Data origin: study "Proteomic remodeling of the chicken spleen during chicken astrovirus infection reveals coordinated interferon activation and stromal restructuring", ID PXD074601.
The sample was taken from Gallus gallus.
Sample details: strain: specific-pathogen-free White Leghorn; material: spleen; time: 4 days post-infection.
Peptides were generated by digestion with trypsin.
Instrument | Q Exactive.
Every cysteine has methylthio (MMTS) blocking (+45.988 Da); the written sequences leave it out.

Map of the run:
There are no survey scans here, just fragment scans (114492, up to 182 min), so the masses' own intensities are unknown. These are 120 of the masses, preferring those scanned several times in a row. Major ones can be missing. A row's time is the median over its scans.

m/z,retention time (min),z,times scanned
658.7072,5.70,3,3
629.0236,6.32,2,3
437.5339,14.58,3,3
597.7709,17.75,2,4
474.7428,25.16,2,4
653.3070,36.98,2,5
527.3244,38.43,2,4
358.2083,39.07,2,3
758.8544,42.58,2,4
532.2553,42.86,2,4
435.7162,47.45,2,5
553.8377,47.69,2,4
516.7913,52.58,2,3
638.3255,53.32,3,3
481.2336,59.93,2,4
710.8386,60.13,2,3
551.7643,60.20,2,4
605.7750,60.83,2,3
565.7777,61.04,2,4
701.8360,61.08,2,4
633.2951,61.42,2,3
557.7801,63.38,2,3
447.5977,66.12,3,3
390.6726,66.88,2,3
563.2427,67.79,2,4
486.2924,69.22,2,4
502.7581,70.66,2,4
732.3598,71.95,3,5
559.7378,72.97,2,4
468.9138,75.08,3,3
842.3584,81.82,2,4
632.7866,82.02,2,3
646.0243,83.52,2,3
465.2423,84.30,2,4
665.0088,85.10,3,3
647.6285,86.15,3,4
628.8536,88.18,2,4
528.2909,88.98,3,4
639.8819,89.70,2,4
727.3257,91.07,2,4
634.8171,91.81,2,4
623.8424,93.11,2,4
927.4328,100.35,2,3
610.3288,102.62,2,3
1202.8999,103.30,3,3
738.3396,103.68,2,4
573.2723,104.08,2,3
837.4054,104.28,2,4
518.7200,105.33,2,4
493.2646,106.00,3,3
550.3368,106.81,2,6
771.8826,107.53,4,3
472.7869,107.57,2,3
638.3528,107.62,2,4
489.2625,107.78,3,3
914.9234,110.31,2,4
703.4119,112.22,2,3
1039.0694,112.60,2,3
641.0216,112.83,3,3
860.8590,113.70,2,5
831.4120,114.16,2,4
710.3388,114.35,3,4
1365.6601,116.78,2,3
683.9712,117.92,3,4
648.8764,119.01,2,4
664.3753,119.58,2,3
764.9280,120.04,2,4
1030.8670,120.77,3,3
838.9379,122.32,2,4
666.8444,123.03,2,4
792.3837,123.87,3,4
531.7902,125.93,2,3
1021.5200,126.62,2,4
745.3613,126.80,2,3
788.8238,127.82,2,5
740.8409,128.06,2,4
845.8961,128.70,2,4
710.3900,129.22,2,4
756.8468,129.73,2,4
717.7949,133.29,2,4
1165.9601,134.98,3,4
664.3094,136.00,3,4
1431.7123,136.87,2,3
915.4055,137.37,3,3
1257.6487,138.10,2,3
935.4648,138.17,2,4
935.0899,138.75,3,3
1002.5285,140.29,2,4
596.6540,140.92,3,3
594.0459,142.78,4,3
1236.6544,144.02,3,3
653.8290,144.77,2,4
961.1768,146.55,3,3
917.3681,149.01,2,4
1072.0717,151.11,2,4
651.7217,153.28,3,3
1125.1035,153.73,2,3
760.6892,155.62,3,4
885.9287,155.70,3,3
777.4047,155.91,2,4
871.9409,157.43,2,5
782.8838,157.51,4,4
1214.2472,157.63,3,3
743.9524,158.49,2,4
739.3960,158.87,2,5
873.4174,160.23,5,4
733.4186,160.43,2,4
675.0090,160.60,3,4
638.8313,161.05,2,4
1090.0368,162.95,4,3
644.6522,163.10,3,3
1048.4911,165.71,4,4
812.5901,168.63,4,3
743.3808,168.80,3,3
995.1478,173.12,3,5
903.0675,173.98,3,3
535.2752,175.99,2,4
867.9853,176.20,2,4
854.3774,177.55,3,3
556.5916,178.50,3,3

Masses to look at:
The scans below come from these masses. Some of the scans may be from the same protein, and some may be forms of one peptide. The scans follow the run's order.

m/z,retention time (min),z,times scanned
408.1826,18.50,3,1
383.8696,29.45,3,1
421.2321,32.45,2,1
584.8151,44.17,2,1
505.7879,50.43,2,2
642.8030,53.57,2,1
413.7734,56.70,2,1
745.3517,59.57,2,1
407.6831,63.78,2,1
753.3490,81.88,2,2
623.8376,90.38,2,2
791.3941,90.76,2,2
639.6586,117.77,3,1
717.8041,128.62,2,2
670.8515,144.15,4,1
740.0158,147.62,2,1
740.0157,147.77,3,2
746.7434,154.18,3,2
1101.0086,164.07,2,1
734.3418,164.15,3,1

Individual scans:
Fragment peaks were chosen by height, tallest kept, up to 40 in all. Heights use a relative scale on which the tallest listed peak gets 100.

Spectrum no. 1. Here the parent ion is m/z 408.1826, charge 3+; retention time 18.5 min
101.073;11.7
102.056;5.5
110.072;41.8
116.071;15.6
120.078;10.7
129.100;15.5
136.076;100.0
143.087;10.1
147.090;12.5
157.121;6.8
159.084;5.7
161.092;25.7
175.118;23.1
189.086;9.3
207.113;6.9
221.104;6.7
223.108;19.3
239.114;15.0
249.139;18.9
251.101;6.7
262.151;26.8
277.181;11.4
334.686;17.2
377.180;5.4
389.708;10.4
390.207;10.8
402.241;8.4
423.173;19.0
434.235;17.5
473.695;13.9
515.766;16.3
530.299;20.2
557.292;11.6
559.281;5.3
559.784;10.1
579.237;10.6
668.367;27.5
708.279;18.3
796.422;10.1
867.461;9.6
Peak annotations: 102.056 [imm(E)], 110.072 [imm(H)], 136.076 [imm(Y)], 175.118 [y1], 262.151 [y2], 377.180 [y3], 423.173 [y7²⁺], 473.695 [y8²⁺], 579.237 [y5], 708.279 [y6]
Best hit: YITHESDDSR
Reliability: high, 99%
Runners-up: none
Source protein: Serine/threonine-protein kinase (PRKD1, A0A8V0XU91)

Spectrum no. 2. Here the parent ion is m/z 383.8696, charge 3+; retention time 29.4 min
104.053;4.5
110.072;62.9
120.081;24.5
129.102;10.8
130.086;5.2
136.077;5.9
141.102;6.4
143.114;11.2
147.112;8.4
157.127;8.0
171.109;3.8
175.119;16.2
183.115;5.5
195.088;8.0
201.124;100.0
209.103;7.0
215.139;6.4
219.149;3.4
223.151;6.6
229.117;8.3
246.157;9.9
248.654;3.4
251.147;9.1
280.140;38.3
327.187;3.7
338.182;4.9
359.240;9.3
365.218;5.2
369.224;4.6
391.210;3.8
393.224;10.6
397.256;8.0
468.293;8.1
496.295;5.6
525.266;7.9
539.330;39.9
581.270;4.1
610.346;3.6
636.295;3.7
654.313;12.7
Peak annotations: 104.053 [imm(M)], 110.072 [imm(H)], 175.119 [y1], 195.088 [b2], 246.157 [y2], 248.654 [y4²⁺], 338.182 [y9³⁺], 359.240 [y3], 391.210 [b4-H2O], 496.295 [y4], 610.346 [y5], 636.295 [b6-H2O], 654.313 [b6]
Best hit: HGITMNHIAR
Reliability: high, 99%
Runners-up: none
Source protein: Low molecular weight phosphotyrosine protein phosphatase (ACP1, Q5ZKG5)

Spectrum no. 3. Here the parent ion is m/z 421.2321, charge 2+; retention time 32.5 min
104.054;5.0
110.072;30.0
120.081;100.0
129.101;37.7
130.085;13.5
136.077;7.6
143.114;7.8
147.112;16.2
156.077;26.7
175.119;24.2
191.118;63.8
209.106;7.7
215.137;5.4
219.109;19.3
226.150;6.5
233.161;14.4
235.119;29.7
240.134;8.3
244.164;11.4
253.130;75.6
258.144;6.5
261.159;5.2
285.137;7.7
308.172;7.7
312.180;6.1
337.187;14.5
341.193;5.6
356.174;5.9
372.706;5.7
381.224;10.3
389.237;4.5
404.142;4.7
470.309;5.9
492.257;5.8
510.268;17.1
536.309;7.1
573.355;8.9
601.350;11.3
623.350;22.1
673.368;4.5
Peak annotations: 110.072 [imm(H)], 120.081 [imm(F)], 156.077 [y1], 191.118 [a2], 235.119 [y2-H2O], 240.134 [int. EK-H2O], 253.130 [y2], 258.144 [int. EK], 261.159 [int. FL], 312.180 [y5²⁺], 381.224 [y3], 492.257 [y4-H2O], 510.268 [y4], 623.350 [y5]
Best hit: AFLEKPH
Reliability: high, 99%
Runners-up: none
Source protein: Low molecular weight phosphotyrosine protein phosphatase (ACP1, Q5ZKG5)

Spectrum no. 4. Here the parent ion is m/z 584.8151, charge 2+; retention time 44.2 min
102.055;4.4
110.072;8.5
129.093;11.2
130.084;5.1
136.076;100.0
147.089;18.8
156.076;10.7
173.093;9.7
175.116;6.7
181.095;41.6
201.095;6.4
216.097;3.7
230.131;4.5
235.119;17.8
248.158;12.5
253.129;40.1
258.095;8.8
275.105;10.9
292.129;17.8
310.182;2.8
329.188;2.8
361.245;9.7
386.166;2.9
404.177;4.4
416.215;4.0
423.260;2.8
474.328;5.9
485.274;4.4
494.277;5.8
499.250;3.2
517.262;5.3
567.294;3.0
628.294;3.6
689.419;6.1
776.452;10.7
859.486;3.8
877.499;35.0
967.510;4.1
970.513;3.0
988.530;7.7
Peak annotations: 130.084 [y1-NH3], 136.076 [imm(Y)], 216.097 [int. SQ], 248.158 [y2], 275.105 [b2-NH3], 292.129 [b2], 361.245 [y3], 404.177 [int. QTSS], 416.215 [int. SSQL], 474.328 [y4], 494.277 [y9-H2O²⁺], 689.419 [y6], 776.452 [y7], 859.486 [y8-H2O], 877.499 [y8], 988.530 [y9-NH3]
Best hit: YQTSSQLLTK
Reliability: high, 99%
Runners-up: none
Source protein: Scinderin (SCIN, Q5ZIV9)

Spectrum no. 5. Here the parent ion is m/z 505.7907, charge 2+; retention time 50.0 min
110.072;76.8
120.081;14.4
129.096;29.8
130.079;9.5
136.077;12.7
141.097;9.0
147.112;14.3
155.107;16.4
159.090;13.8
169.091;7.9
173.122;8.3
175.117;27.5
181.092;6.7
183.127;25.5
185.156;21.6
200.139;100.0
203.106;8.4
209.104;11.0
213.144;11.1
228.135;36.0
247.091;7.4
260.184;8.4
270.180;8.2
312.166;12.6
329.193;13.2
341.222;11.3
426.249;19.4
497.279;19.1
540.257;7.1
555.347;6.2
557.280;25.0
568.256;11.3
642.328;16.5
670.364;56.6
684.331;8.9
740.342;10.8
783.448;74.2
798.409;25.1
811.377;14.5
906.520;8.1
Peak annotations: 175.117 [y1], 200.139 [a2], 228.135 [b2], 312.166 [y3-NH3], 329.193 [y3], 341.222 [b3], 497.279 [p-NH3²⁺], 540.257 [y5-NH3], 557.280 [y5], 670.364 [y6], 783.448 [y7]
Best hit: NIILNNPGR
Reliability: high, 99%
Runners-up: none
Source protein: Enoyl-CoA hydratase domain-containing protein 3, mitochondrial (ECHDC3, A0A8V0XN01)

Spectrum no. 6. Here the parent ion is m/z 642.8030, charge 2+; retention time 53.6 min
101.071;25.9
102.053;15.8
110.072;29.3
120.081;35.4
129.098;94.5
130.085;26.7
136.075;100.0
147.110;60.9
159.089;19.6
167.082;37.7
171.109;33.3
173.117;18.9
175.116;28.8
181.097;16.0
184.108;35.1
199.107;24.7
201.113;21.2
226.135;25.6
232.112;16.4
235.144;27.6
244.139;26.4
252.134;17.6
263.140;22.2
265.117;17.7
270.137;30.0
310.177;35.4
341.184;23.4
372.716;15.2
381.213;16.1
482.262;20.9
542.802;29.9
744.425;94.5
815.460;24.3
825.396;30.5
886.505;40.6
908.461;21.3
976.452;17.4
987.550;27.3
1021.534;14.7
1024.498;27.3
Peak annotations: 101.071 [a1], 130.085 [y1-NH3], 136.075 [imm(Y)], 147.110 [y1], 232.112 [a2], 310.177 [y2], 381.213 [y3], 482.262 [y4], 825.396 [y7], 1024.498 [y9]
Best hit: QMAQDLDTAYK via the M+1 peak
Reliability: high, 99%
Runners-up: none
Source protein: Enoyl-CoA hydratase domain-containing protein 3, mitochondrial (ECHDC3, A0A8V0XN01)

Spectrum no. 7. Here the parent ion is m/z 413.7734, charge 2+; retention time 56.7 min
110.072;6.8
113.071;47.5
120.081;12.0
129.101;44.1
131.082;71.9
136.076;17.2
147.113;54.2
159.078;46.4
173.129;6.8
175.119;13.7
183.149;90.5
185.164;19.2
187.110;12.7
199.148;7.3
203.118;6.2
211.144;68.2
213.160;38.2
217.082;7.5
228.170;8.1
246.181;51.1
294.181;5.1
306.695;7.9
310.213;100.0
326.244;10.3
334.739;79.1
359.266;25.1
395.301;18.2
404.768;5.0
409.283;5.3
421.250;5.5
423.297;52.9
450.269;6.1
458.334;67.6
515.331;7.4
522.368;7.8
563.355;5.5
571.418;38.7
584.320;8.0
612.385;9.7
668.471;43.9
Peak annotations: 129.101 [y1-H2O], 131.082 [a2], 147.113 [y1], 159.078 [b2], 183.149 [int. PI-CO], 185.164 [int. IV-CO], 211.144 [int. PI], 213.160 [int. IV], 228.170 [y2-H2O], 246.181 [y2], 310.213 [int. PIV], 326.244 [int. IVI], 334.739 [y6²⁺], 359.266 [y3], 404.768 [p-H2O²⁺], 423.297 [int. PIVI], 450.269 [b5-H2O], 458.334 [y4], 522.368 [int. PIVIV], 563.355 [b6-H2O], 571.418 [y5], 668.471 [y6]
Best hit: GTPIVIVK
Reliability: high, 99%
Runners-up: none
Source protein: Scinderin (SCIN, Q5ZIV9)

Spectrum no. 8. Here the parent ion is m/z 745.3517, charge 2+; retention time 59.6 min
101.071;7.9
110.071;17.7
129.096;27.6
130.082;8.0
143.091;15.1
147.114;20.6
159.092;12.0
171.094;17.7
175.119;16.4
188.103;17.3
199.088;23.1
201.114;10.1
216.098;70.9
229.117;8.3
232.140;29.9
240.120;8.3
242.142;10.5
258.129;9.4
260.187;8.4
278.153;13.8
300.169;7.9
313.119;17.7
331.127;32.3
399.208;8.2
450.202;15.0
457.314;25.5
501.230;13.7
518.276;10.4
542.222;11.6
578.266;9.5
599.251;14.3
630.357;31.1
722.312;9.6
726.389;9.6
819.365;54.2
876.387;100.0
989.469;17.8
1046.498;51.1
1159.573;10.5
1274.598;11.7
Peak annotations: 101.071 [imm(Q)], 147.114 [y1], 188.103 [a2], 216.098 [b2], 229.117 [int. DL], 278.153 [y2], 313.119 [b3-H2O], 331.127 [b3], 450.202 [y4], 501.230 [b5], 542.222 [int. PGSQGD], 578.266 [y5], 722.312 [y7], 819.365 [y8], 876.387 [y9], 989.469 [y10], 1046.498 [y11], 1159.573 [y12], 1274.598 [y13]
Best hit: NTDLGLGPGSQGDMK
Reliability: high, 99%
Runners-up: none
Source protein: Vesicle transport through interaction with t-SNAREs homolog 1B (VTI1B, E1BUX5)

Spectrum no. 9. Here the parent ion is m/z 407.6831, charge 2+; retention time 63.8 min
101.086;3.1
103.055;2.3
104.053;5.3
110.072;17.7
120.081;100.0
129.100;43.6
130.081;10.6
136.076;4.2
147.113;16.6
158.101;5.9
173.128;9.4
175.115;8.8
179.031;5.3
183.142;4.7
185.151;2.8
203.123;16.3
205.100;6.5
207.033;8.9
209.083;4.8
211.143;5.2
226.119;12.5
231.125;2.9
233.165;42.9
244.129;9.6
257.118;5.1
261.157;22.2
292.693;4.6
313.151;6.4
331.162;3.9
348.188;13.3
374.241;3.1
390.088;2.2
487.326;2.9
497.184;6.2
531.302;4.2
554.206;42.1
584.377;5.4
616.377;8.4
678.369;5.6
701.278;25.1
Peak annotations: 120.081 [imm(F)], 147.113 [y1], 233.165 [a2], 244.129 [y2-NH3], 261.157 [b2], 331.162 [y3-NH3], 348.188 [y3], 497.184 [y4], 554.206 [b5], 701.278 [y6]
Best hit: LFGCSNK
Reliability: high, 99%
Runners-up: none
Source protein: Scinderin (SCIN, Q5ZIV9)

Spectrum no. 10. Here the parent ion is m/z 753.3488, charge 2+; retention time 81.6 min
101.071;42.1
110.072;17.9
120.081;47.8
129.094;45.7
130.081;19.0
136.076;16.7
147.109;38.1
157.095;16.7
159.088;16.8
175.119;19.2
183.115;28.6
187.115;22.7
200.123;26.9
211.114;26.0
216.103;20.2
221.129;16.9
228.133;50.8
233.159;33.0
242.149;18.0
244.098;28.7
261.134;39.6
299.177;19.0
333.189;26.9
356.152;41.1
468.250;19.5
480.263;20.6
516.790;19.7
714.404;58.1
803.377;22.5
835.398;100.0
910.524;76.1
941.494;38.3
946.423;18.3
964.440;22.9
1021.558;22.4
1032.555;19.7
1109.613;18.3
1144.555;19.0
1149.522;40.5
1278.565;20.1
Peak annotations: 101.071 [imm(Q)], 120.081 [imm(F)], 228.133 [b2], 333.189 [y2], 480.263 [y3], 835.398 [y6], 946.423 [y7-H2O], 964.440 [y7], 1149.522 [y9], 1278.565 [y10]
Best hit: INEGQEPEEFWK
Reliability: high, 99%
Runners-up: none
Source protein: Scinderin (SCIN, Q5ZIV9)

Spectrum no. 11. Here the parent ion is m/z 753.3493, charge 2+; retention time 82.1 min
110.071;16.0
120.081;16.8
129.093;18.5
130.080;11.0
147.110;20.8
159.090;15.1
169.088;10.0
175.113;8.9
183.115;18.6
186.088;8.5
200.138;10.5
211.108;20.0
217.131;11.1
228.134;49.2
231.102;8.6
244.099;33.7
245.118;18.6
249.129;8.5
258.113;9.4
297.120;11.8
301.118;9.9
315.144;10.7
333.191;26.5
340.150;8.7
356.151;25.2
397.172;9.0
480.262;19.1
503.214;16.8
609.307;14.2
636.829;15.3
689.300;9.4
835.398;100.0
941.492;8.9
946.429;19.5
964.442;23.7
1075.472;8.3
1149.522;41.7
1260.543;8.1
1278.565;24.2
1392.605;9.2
The same precursor as scan 10. Shared peaks include that scan's b2, y2, y3, y6, y7, y9 and y10.
Peak annotations: 120.081 [imm(F)], 147.110 [y1], 159.090 [imm(W)], 186.088 [int. GQ], 200.138 [a2], 211.108 [b2-NH3], 228.134 [b2], 333.191 [y2], 340.150 [b3-NH3], 397.172 [b4-NH3], 480.262 [y3], 503.214 [int. PEEF], 609.307 [y4], 835.398 [y6], 946.429 [y7-H2O], 964.442 [y7], 1075.472 [y8-NH3], 1149.522 [y9], 1260.543 [y10-H2O], 1278.565 [y10], 1392.605 [y11]
Best hit: INEGQEPEEFWK
Reliability: high, 99%
Runners-up: none
Source protein: Scinderin (SCIN, Q5ZIV9)

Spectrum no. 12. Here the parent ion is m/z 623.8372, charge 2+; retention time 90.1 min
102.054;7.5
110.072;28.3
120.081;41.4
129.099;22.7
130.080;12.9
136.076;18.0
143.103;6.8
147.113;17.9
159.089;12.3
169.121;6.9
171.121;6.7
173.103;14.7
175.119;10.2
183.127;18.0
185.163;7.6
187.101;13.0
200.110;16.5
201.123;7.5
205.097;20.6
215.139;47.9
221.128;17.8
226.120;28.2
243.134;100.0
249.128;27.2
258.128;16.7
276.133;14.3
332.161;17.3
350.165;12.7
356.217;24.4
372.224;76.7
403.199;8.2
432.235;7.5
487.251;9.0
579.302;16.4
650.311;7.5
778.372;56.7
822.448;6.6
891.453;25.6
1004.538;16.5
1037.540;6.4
Peak annotations: 102.054 [imm(E)], 136.076 [imm(Y)], 147.113 [y1], 215.139 [a2], 226.120 [int. PQ], 243.134 [b2], 356.217 [b3], 372.224 [y3], 487.251 [y4], 650.311 [y5], 778.372 [y7], 891.453 [y8], 1004.538 [y9]
Best hit: IELLGAYDPQK
Reliability: high, 99%
Runners-up: none
Source protein: Low molecular weight phosphotyrosine protein phosphatase (ACP1, Q5ZKG5)

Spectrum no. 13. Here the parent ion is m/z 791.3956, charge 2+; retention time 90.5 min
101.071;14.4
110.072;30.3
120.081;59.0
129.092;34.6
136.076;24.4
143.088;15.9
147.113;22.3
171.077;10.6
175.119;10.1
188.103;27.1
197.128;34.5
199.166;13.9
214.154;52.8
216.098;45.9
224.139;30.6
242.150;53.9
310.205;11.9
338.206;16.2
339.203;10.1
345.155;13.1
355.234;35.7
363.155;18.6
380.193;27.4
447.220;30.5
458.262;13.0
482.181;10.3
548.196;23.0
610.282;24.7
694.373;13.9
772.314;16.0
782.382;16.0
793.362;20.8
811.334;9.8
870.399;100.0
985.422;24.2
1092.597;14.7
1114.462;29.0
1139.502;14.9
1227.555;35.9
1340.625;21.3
Peak annotations: 101.071 [a1], 136.076 [imm(Y)], 147.113 [y1], 214.154 [a2], 224.139 [b2-H2O], 242.150 [b2], 338.206 [b3-NH3], 355.234 [b3], 447.220 [y4], 610.282 [y5], 694.373 [b6-H2O], 782.382 [p-H2O²⁺], 870.399 [y7], 985.422 [y8], 1114.462 [y9], 1227.555 [y10], 1340.625 [y11]
Best hit: QLIIEDPYYGNEK
Reliability: high, 99%
Runners-up: none
Source protein: Low molecular weight phosphotyrosine protein phosphatase (ACP1, Q5ZKG5)

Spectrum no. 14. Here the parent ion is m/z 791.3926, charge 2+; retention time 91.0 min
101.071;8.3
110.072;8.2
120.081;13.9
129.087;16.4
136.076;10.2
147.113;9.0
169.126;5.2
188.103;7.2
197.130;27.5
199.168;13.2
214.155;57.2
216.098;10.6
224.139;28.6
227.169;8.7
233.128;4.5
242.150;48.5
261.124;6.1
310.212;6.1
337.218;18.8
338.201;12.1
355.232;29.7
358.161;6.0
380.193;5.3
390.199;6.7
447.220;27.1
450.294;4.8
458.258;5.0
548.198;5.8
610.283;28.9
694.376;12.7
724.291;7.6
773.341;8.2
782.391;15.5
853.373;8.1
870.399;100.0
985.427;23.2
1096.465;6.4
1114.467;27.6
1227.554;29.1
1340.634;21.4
The same precursor as scan 13. Shared peaks include scan 13's y1, y4, y5, y7, y8, y9, y10 and y11.
Peak annotations: 101.071 [a1], 136.076 [imm(Y)], 147.113 [y1], 214.155 [a2], 224.139 [b2-H2O], 233.128 [int. PY-CO], 242.150 [b2], 261.124 [int. PY], 355.232 [b3], 358.161 [int. IED], 390.199 [y3], 447.220 [y4], 610.283 [y5], 694.376 [b6-H2O], 724.291 [int. PYYGNE], 773.341 [y6], 782.391 [p-H2O²⁺], 853.373 [y7-NH3], 870.399 [y7], 985.427 [y8], 1096.465 [y9-H2O], 1114.467 [y9], 1227.554 [y10], 1340.634 [y11]
Best hit: QLIIEDPYYGNEK
Reliability: high, 99%
Runners-up: none
Source protein: Low molecular weight phosphotyrosine protein phosphatase (ACP1, Q5ZKG5)

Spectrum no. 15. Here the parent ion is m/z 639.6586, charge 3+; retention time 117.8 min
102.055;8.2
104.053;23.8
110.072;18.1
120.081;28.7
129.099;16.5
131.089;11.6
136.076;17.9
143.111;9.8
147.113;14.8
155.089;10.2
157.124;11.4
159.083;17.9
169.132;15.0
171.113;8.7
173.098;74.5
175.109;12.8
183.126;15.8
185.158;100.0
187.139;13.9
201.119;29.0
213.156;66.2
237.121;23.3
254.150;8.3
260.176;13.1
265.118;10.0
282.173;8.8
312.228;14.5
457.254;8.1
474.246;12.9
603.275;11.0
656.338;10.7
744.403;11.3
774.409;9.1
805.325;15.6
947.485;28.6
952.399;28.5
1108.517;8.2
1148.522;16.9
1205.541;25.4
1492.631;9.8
Peak annotations: 102.055 [imm(E)], 110.072 [imm(H)], 120.081 [imm(F)], 147.113 [y1], 213.156 [b2], 254.150 [int. GPV], 312.228 [b3], 603.275 [y11²⁺], 656.338 [y6], 805.325 [y7], 952.399 [y8], 1148.522 [y10], 1205.541 [y11]
Best hit: VIVISAEGPVFCSGHDLK
Reliability: high, 99%
Runners-up: none
Source protein: Enoyl-CoA hydratase domain-containing protein 3, mitochondrial (ECHDC3, A0A8V0XN01)

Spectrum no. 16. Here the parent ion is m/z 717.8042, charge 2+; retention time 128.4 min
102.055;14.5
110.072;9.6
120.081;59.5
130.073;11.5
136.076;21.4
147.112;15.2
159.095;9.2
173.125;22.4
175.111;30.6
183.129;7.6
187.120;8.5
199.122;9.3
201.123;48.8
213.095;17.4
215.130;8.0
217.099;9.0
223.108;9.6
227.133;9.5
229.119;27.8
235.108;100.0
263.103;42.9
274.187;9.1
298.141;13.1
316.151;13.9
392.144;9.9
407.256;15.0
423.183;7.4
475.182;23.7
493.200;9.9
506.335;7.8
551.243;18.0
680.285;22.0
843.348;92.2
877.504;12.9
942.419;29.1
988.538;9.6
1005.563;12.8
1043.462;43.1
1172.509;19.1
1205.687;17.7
Peak annotations: 102.055 [imm(E)], 120.081 [imm(F)], 136.076 [imm(Y)], 201.123 [int. TV], 235.108 [a2], 263.103 [b2], 274.187 [y2], 392.144 [b3], 423.183 [y3], 475.182 [b4-H2O], 551.243 [y4], 680.285 [y5], 843.348 [y6], 942.419 [y7], 1043.462 [y8], 1172.509 [y9]
Best hit: DFETVYEQCVR
Reliability: high, 99%
Runners-up: none
Source protein: Low molecular weight phosphotyrosine protein phosphatase (ACP1, Q5ZKG5)
Probably mixed in: VESLQEEIVFLK/2 at m/z 717.40, with 147.112 [y1], 229.119 [b2], 316.151 [b3], 506.335 [y4], 877.504 [y7], 1005.563 [y8]

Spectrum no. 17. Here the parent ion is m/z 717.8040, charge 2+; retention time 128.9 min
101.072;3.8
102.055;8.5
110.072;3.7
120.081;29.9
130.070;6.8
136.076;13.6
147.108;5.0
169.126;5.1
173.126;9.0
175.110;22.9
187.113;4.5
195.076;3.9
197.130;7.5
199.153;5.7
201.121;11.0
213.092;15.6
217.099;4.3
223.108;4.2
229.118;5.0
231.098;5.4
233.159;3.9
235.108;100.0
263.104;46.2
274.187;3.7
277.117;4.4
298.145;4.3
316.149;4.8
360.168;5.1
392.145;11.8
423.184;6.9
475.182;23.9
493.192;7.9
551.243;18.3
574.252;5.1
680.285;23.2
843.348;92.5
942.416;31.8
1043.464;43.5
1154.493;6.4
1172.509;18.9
Same precursor as scan 16. Shared peaks include that scan's y2, y3, y4, y5, y6, y7, y8 and y9.
Peak annotations: 101.072 [imm(Q)], 102.055 [imm(E)], 120.081 [imm(F)], 136.076 [imm(Y)], 231.098 [int. ET], 235.108 [a2], 263.104 [b2], 274.187 [y2], 277.117 [int. FE], 392.145 [b3], 423.184 [y3], 475.182 [b4-H2O], 493.192 [b4], 551.243 [y4], 574.252 [b5-H2O], 680.285 [y5], 843.348 [y6], 942.416 [y7], 1043.464 [y8], 1154.493 [y9-H2O], 1172.509 [y9]
Best hit: DFETVYEQCVR
Reliability: high, 99%
Runners-up: none
Source protein: Low molecular weight phosphotyrosine protein phosphatase (ACP1, Q5ZKG5)

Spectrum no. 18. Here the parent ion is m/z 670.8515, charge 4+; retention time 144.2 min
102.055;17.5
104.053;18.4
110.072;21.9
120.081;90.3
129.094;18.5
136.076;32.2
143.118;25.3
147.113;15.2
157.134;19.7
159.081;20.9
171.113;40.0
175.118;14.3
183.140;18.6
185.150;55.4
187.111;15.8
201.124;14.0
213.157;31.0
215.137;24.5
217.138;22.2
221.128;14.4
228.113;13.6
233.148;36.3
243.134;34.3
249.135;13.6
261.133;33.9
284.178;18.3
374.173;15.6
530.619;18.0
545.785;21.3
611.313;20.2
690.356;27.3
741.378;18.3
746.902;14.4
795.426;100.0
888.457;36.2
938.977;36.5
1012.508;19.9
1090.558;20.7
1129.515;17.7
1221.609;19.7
Peak annotations: 102.055 [imm(E)], 104.053 [imm(M)], 110.072 [imm(H)], 120.081 [imm(F)], 143.118 [a2], 147.113 [y1], 171.113 [b2], 201.124 [int. LS], 215.137 [y4-NH3²⁺], 243.134 [int. LE], 374.173 [int. LEM], 530.619 [y15³⁺], 611.313 [y11²⁺], 690.356 [y13²⁺], 746.902 [y14²⁺], 795.426 [y15²⁺], 888.457 [y17²⁺], 938.977 [y18²⁺], 1012.508 [y19²⁺]
Best hit: VALEMLFTGEPLSAHEALMHGLVSK
Reliability: fairly high, 90%
Runners-up: none
Source protein: Enoyl-CoA hydratase domain-containing protein 3, mitochondrial (ECHDC3, A0A8V0XN01)

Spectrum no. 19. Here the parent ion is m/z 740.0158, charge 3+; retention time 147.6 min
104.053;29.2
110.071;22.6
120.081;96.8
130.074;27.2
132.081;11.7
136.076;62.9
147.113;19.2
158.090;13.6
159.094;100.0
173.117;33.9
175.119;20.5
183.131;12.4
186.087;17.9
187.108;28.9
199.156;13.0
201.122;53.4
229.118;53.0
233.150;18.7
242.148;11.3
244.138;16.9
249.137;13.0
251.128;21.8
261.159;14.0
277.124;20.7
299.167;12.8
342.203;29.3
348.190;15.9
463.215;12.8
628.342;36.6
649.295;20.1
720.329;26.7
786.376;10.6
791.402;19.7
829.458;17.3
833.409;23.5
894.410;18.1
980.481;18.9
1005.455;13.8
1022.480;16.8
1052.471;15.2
Peak annotations: 110.071 [imm(H)], 120.081 [imm(F)], 147.113 [y1], 158.090 [a2], 159.094 [imm(W)], 186.087 [b2], 261.159 [y2], 348.190 [y3], 463.215 [y4], 649.295 [y5], 720.329 [y6], 833.409 [y7], 894.410 [b8], 980.481 [y8], 1052.471 [b10]
Best hit: QGHEPPTFTGWFLAWDSNK
Reliability: high, 99%
Runners-up: none
Source protein: Scinderin (SCIN, Q5ZIV9)

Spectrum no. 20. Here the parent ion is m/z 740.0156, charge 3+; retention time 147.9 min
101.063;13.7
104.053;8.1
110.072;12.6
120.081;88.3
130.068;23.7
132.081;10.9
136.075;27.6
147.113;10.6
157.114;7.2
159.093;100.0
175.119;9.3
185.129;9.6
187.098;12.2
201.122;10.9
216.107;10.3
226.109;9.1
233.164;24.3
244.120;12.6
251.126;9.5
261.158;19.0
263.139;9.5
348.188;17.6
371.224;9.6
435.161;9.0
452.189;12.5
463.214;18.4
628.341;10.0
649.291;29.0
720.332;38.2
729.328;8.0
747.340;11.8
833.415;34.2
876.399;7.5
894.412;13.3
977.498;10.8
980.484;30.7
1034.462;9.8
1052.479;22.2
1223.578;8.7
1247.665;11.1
Same precursor as scan 19 and at about the same time. The peaks in common include that scan's y1, y2, y3, y4, y5, y6, y7 and y8.
Peak annotations: 110.072 [imm(H)], 120.081 [imm(F)], 147.113 [y1], 159.093 [imm(W)], 185.129 [int. LA], 261.158 [y2], 348.188 [y3], 435.161 [b4-NH3], 452.189 [b4], 463.214 [y4], 649.291 [y5], 720.332 [y6], 729.328 [b7-H2O], 747.340 [b7], 833.415 [y7], 876.399 [b8-H2O], 894.412 [b8], 980.484 [y8], 1034.462 [b10-H2O], 1052.479 [b10], 1223.578 [y10]
Best hit: QGHEPPTFTGWFLAWDSNK
Reliability: high, 99%
Runners-up: none
Source protein: Scinderin (SCIN, Q5ZIV9)

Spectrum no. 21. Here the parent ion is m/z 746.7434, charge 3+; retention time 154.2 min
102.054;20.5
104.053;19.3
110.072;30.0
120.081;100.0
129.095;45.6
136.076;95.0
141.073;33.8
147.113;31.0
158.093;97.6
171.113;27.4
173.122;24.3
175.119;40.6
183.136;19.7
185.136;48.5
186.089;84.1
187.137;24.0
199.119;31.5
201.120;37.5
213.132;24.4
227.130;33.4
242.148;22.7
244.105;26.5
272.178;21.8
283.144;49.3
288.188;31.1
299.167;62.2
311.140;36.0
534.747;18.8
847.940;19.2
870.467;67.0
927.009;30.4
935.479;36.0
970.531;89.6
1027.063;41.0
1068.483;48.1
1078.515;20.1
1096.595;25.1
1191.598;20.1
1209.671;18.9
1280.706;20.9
Peak annotations: 102.054 [imm(E)], 104.053 [imm(M)], 110.072 [imm(H)], 147.113 [y1], 158.093 [a2], 186.089 [b2], 299.167 [b3], 870.467 [y15²⁺], 927.009 [y16²⁺], 970.531 [y17²⁺], 1027.063 [y18²⁺], 1096.595 [y9], 1209.671 [y10], 1280.706 [y11]
Best hit: NALSLSMLQALKEDLLHDVK
Reliability: fairly high, 90%
Runners-up: none
Source protein: Enoyl-CoA hydratase domain-containing protein 3, mitochondrial (ECHDC3, A0A8V0XN01)

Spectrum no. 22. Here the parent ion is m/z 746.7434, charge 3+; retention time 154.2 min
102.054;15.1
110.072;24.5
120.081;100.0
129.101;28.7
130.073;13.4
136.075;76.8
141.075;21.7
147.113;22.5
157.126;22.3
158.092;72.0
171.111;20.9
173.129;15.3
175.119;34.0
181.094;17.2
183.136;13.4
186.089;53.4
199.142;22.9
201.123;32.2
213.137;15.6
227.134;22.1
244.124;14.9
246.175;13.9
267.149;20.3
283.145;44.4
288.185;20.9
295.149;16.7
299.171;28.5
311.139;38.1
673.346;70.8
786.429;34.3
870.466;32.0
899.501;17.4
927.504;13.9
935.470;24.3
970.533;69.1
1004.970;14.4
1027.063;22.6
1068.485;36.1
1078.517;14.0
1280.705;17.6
The same precursor as scan 21 and at about the same time. Shared peaks include that scan's b2, b3, y1, y11, y15²⁺, y17²⁺ and y18²⁺.
Peak annotations: 102.054 [imm(E)], 110.072 [imm(H)], 129.101 [y1-H2O], 147.113 [y1], 158.092 [a2], 186.089 [b2], 299.171 [b3], 870.466 [y15²⁺], 970.533 [y17²⁺], 1027.063 [y18²⁺], 1280.705 [y11]
Best hit: NALSLSMLQALKEDLLHDVK
Reliability: fairly high, 90%
Runners-up: none
Source protein: Enoyl-CoA hydratase domain-containing protein 3, mitochondrial (ECHDC3, A0A8V0XN01)

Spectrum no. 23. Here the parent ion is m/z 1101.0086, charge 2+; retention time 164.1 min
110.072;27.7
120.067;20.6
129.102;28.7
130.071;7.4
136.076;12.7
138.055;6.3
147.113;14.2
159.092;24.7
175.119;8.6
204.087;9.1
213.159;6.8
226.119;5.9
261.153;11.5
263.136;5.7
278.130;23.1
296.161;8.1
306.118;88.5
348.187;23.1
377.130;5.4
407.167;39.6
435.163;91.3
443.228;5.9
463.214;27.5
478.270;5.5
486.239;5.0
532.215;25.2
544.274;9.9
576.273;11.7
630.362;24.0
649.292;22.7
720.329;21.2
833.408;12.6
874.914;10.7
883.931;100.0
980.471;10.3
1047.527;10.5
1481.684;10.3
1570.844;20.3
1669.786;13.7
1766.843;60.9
Compared with scan 20, the neutral mass is about 17.02 Da lighter. Shared peaks include scan 20's y1, y2, y3, y4, y5, y6, y7 and y8. Moved by the same mass: scan 20's b4 to 435.163.
Peak annotations: 110.072 [imm(H)], 129.102 [y1-H2O], 147.113 [y1], 159.092 [imm(W)], 261.153 [y2], 278.130 [a3], 296.161 [int. PPT], 306.118 [b3], 348.187 [y3], 407.167 [a4], 435.163 [b4], 443.228 [int. PPTF], 463.214 [y4], 532.215 [b5], 544.274 [int. PPTFT], 649.292 [y5], 720.329 [y6], 833.408 [y7], 874.914 [y15-H2O²⁺], 883.931 [y15²⁺], 980.471 [y8], 1481.684 [b13], 1669.786 [y14], 1766.843 [y15]
Best hit: (-17.03)-QGHEPPTFTGWFLAWDSNK
Reliability: high, 99%
Runners-up: none
Source protein: Scinderin (SCIN, Q5ZIV9)

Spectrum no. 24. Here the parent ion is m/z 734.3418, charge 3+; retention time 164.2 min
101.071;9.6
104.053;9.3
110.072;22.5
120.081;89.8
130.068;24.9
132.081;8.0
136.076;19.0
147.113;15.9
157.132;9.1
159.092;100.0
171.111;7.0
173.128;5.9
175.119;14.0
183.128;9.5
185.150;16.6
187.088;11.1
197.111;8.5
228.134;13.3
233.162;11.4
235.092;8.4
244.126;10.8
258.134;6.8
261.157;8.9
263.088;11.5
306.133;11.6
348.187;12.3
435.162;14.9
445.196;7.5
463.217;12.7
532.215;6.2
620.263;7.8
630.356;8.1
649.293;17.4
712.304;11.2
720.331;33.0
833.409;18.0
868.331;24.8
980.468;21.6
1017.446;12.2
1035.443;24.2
Same neutral mass as scan 23, in a different charge state and at about the same time. The peaks in common include scan 23's b5, y1, y2, y3, y4, y5, y6 and y7.
Peak annotations: 101.071 [imm(Q)], 110.072 [imm(H)], 120.081 [imm(F)], 147.113 [y1], 159.092 [imm(W)], 244.126 [y2-NH3], 261.157 [y2], 306.133 [b6-H2O²⁺], 348.187 [y3], 435.162 [b4], 463.217 [y4], 532.215 [b5], 649.293 [y5], 712.304 [b7-H2O], 720.331 [y6], 833.409 [y7], 1017.446 [b10-H2O], 1035.443 [b10]
Best hit: (-17.03)-QGHEPPTFTGWFLAWDSNK
Reliability: high, 99%
Runners-up: none
Source protein: Scinderin (SCIN, Q5ZIV9)

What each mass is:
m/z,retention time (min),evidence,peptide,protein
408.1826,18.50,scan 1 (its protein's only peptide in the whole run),YITHESDDSR,PRKD1 (rests on one peptide)
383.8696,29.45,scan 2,HGITMNHIAR,ACP1
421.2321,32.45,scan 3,AFLEKPH,ACP1
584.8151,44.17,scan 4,YQTSSQLLTK,SCIN
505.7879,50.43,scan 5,NIILNNPGR,ECHDC3
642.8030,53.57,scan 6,QMAQDLDTAYK via the M+1 peak,ECHDC3
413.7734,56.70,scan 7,GTPIVIVK,SCIN
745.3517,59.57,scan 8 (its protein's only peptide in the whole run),NTDLGLGPGSQGDMK,VTI1B (rests on one peptide)
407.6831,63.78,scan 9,LFGCSNK,SCIN
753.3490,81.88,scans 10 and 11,INEGQEPEEFWK,SCIN
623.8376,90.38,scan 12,IELLGAYDPQK,ACP1
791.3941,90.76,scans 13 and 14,QLIIEDPYYGNEK,ACP1
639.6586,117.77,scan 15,VIVISAEGPVFCSGHDLK,ECHDC3
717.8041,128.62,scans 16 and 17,DFETVYEQCVR,ACP1
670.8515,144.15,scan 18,VALEMLFTGEPLSAHEALMHGLVSK,ECHDC3
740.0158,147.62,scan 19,QGHEPPTFTGWFLAWDSNK,SCIN
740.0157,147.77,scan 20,QGHEPPTFTGWFLAWDSNK,SCIN
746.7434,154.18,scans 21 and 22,NALSLSMLQALKEDLLHDVK,ECHDC3
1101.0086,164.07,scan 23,(-17.03)-QGHEPPTFTGWFLAWDSNK,SCIN
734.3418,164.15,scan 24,(-17.03)-QGHEPPTFTGWFLAWDSNK,SCIN

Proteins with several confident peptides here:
- Scans 2, 3, 12, 13, 14, 16 and 17: 5 peptides of Low molecular weight phosphotyrosine protein phosphatase (ACP1, Q5ZKG5). These scans cover residues 67-76, 114-148 and 152-158 of its 158 residues.
- Scans 4, 7, 9, 10, 11, 19, 20, 23 and 24: 5 peptides of Scinderin (SCIN, Q5ZIV9). These scans cover residues 580-591, 599-608, 616-622 and 688-714 of its 717 residues.
- Scans 5, 6, 15, 18, 21 and 22: 5 peptides of Enoyl-CoA hydratase domain-containing protein 3, mitochondrial (ECHDC3, A0A8V0XN01). These scans cover residues 42-50, 52-71, 77-94, 182-206 and 242-252 of its 290 residues.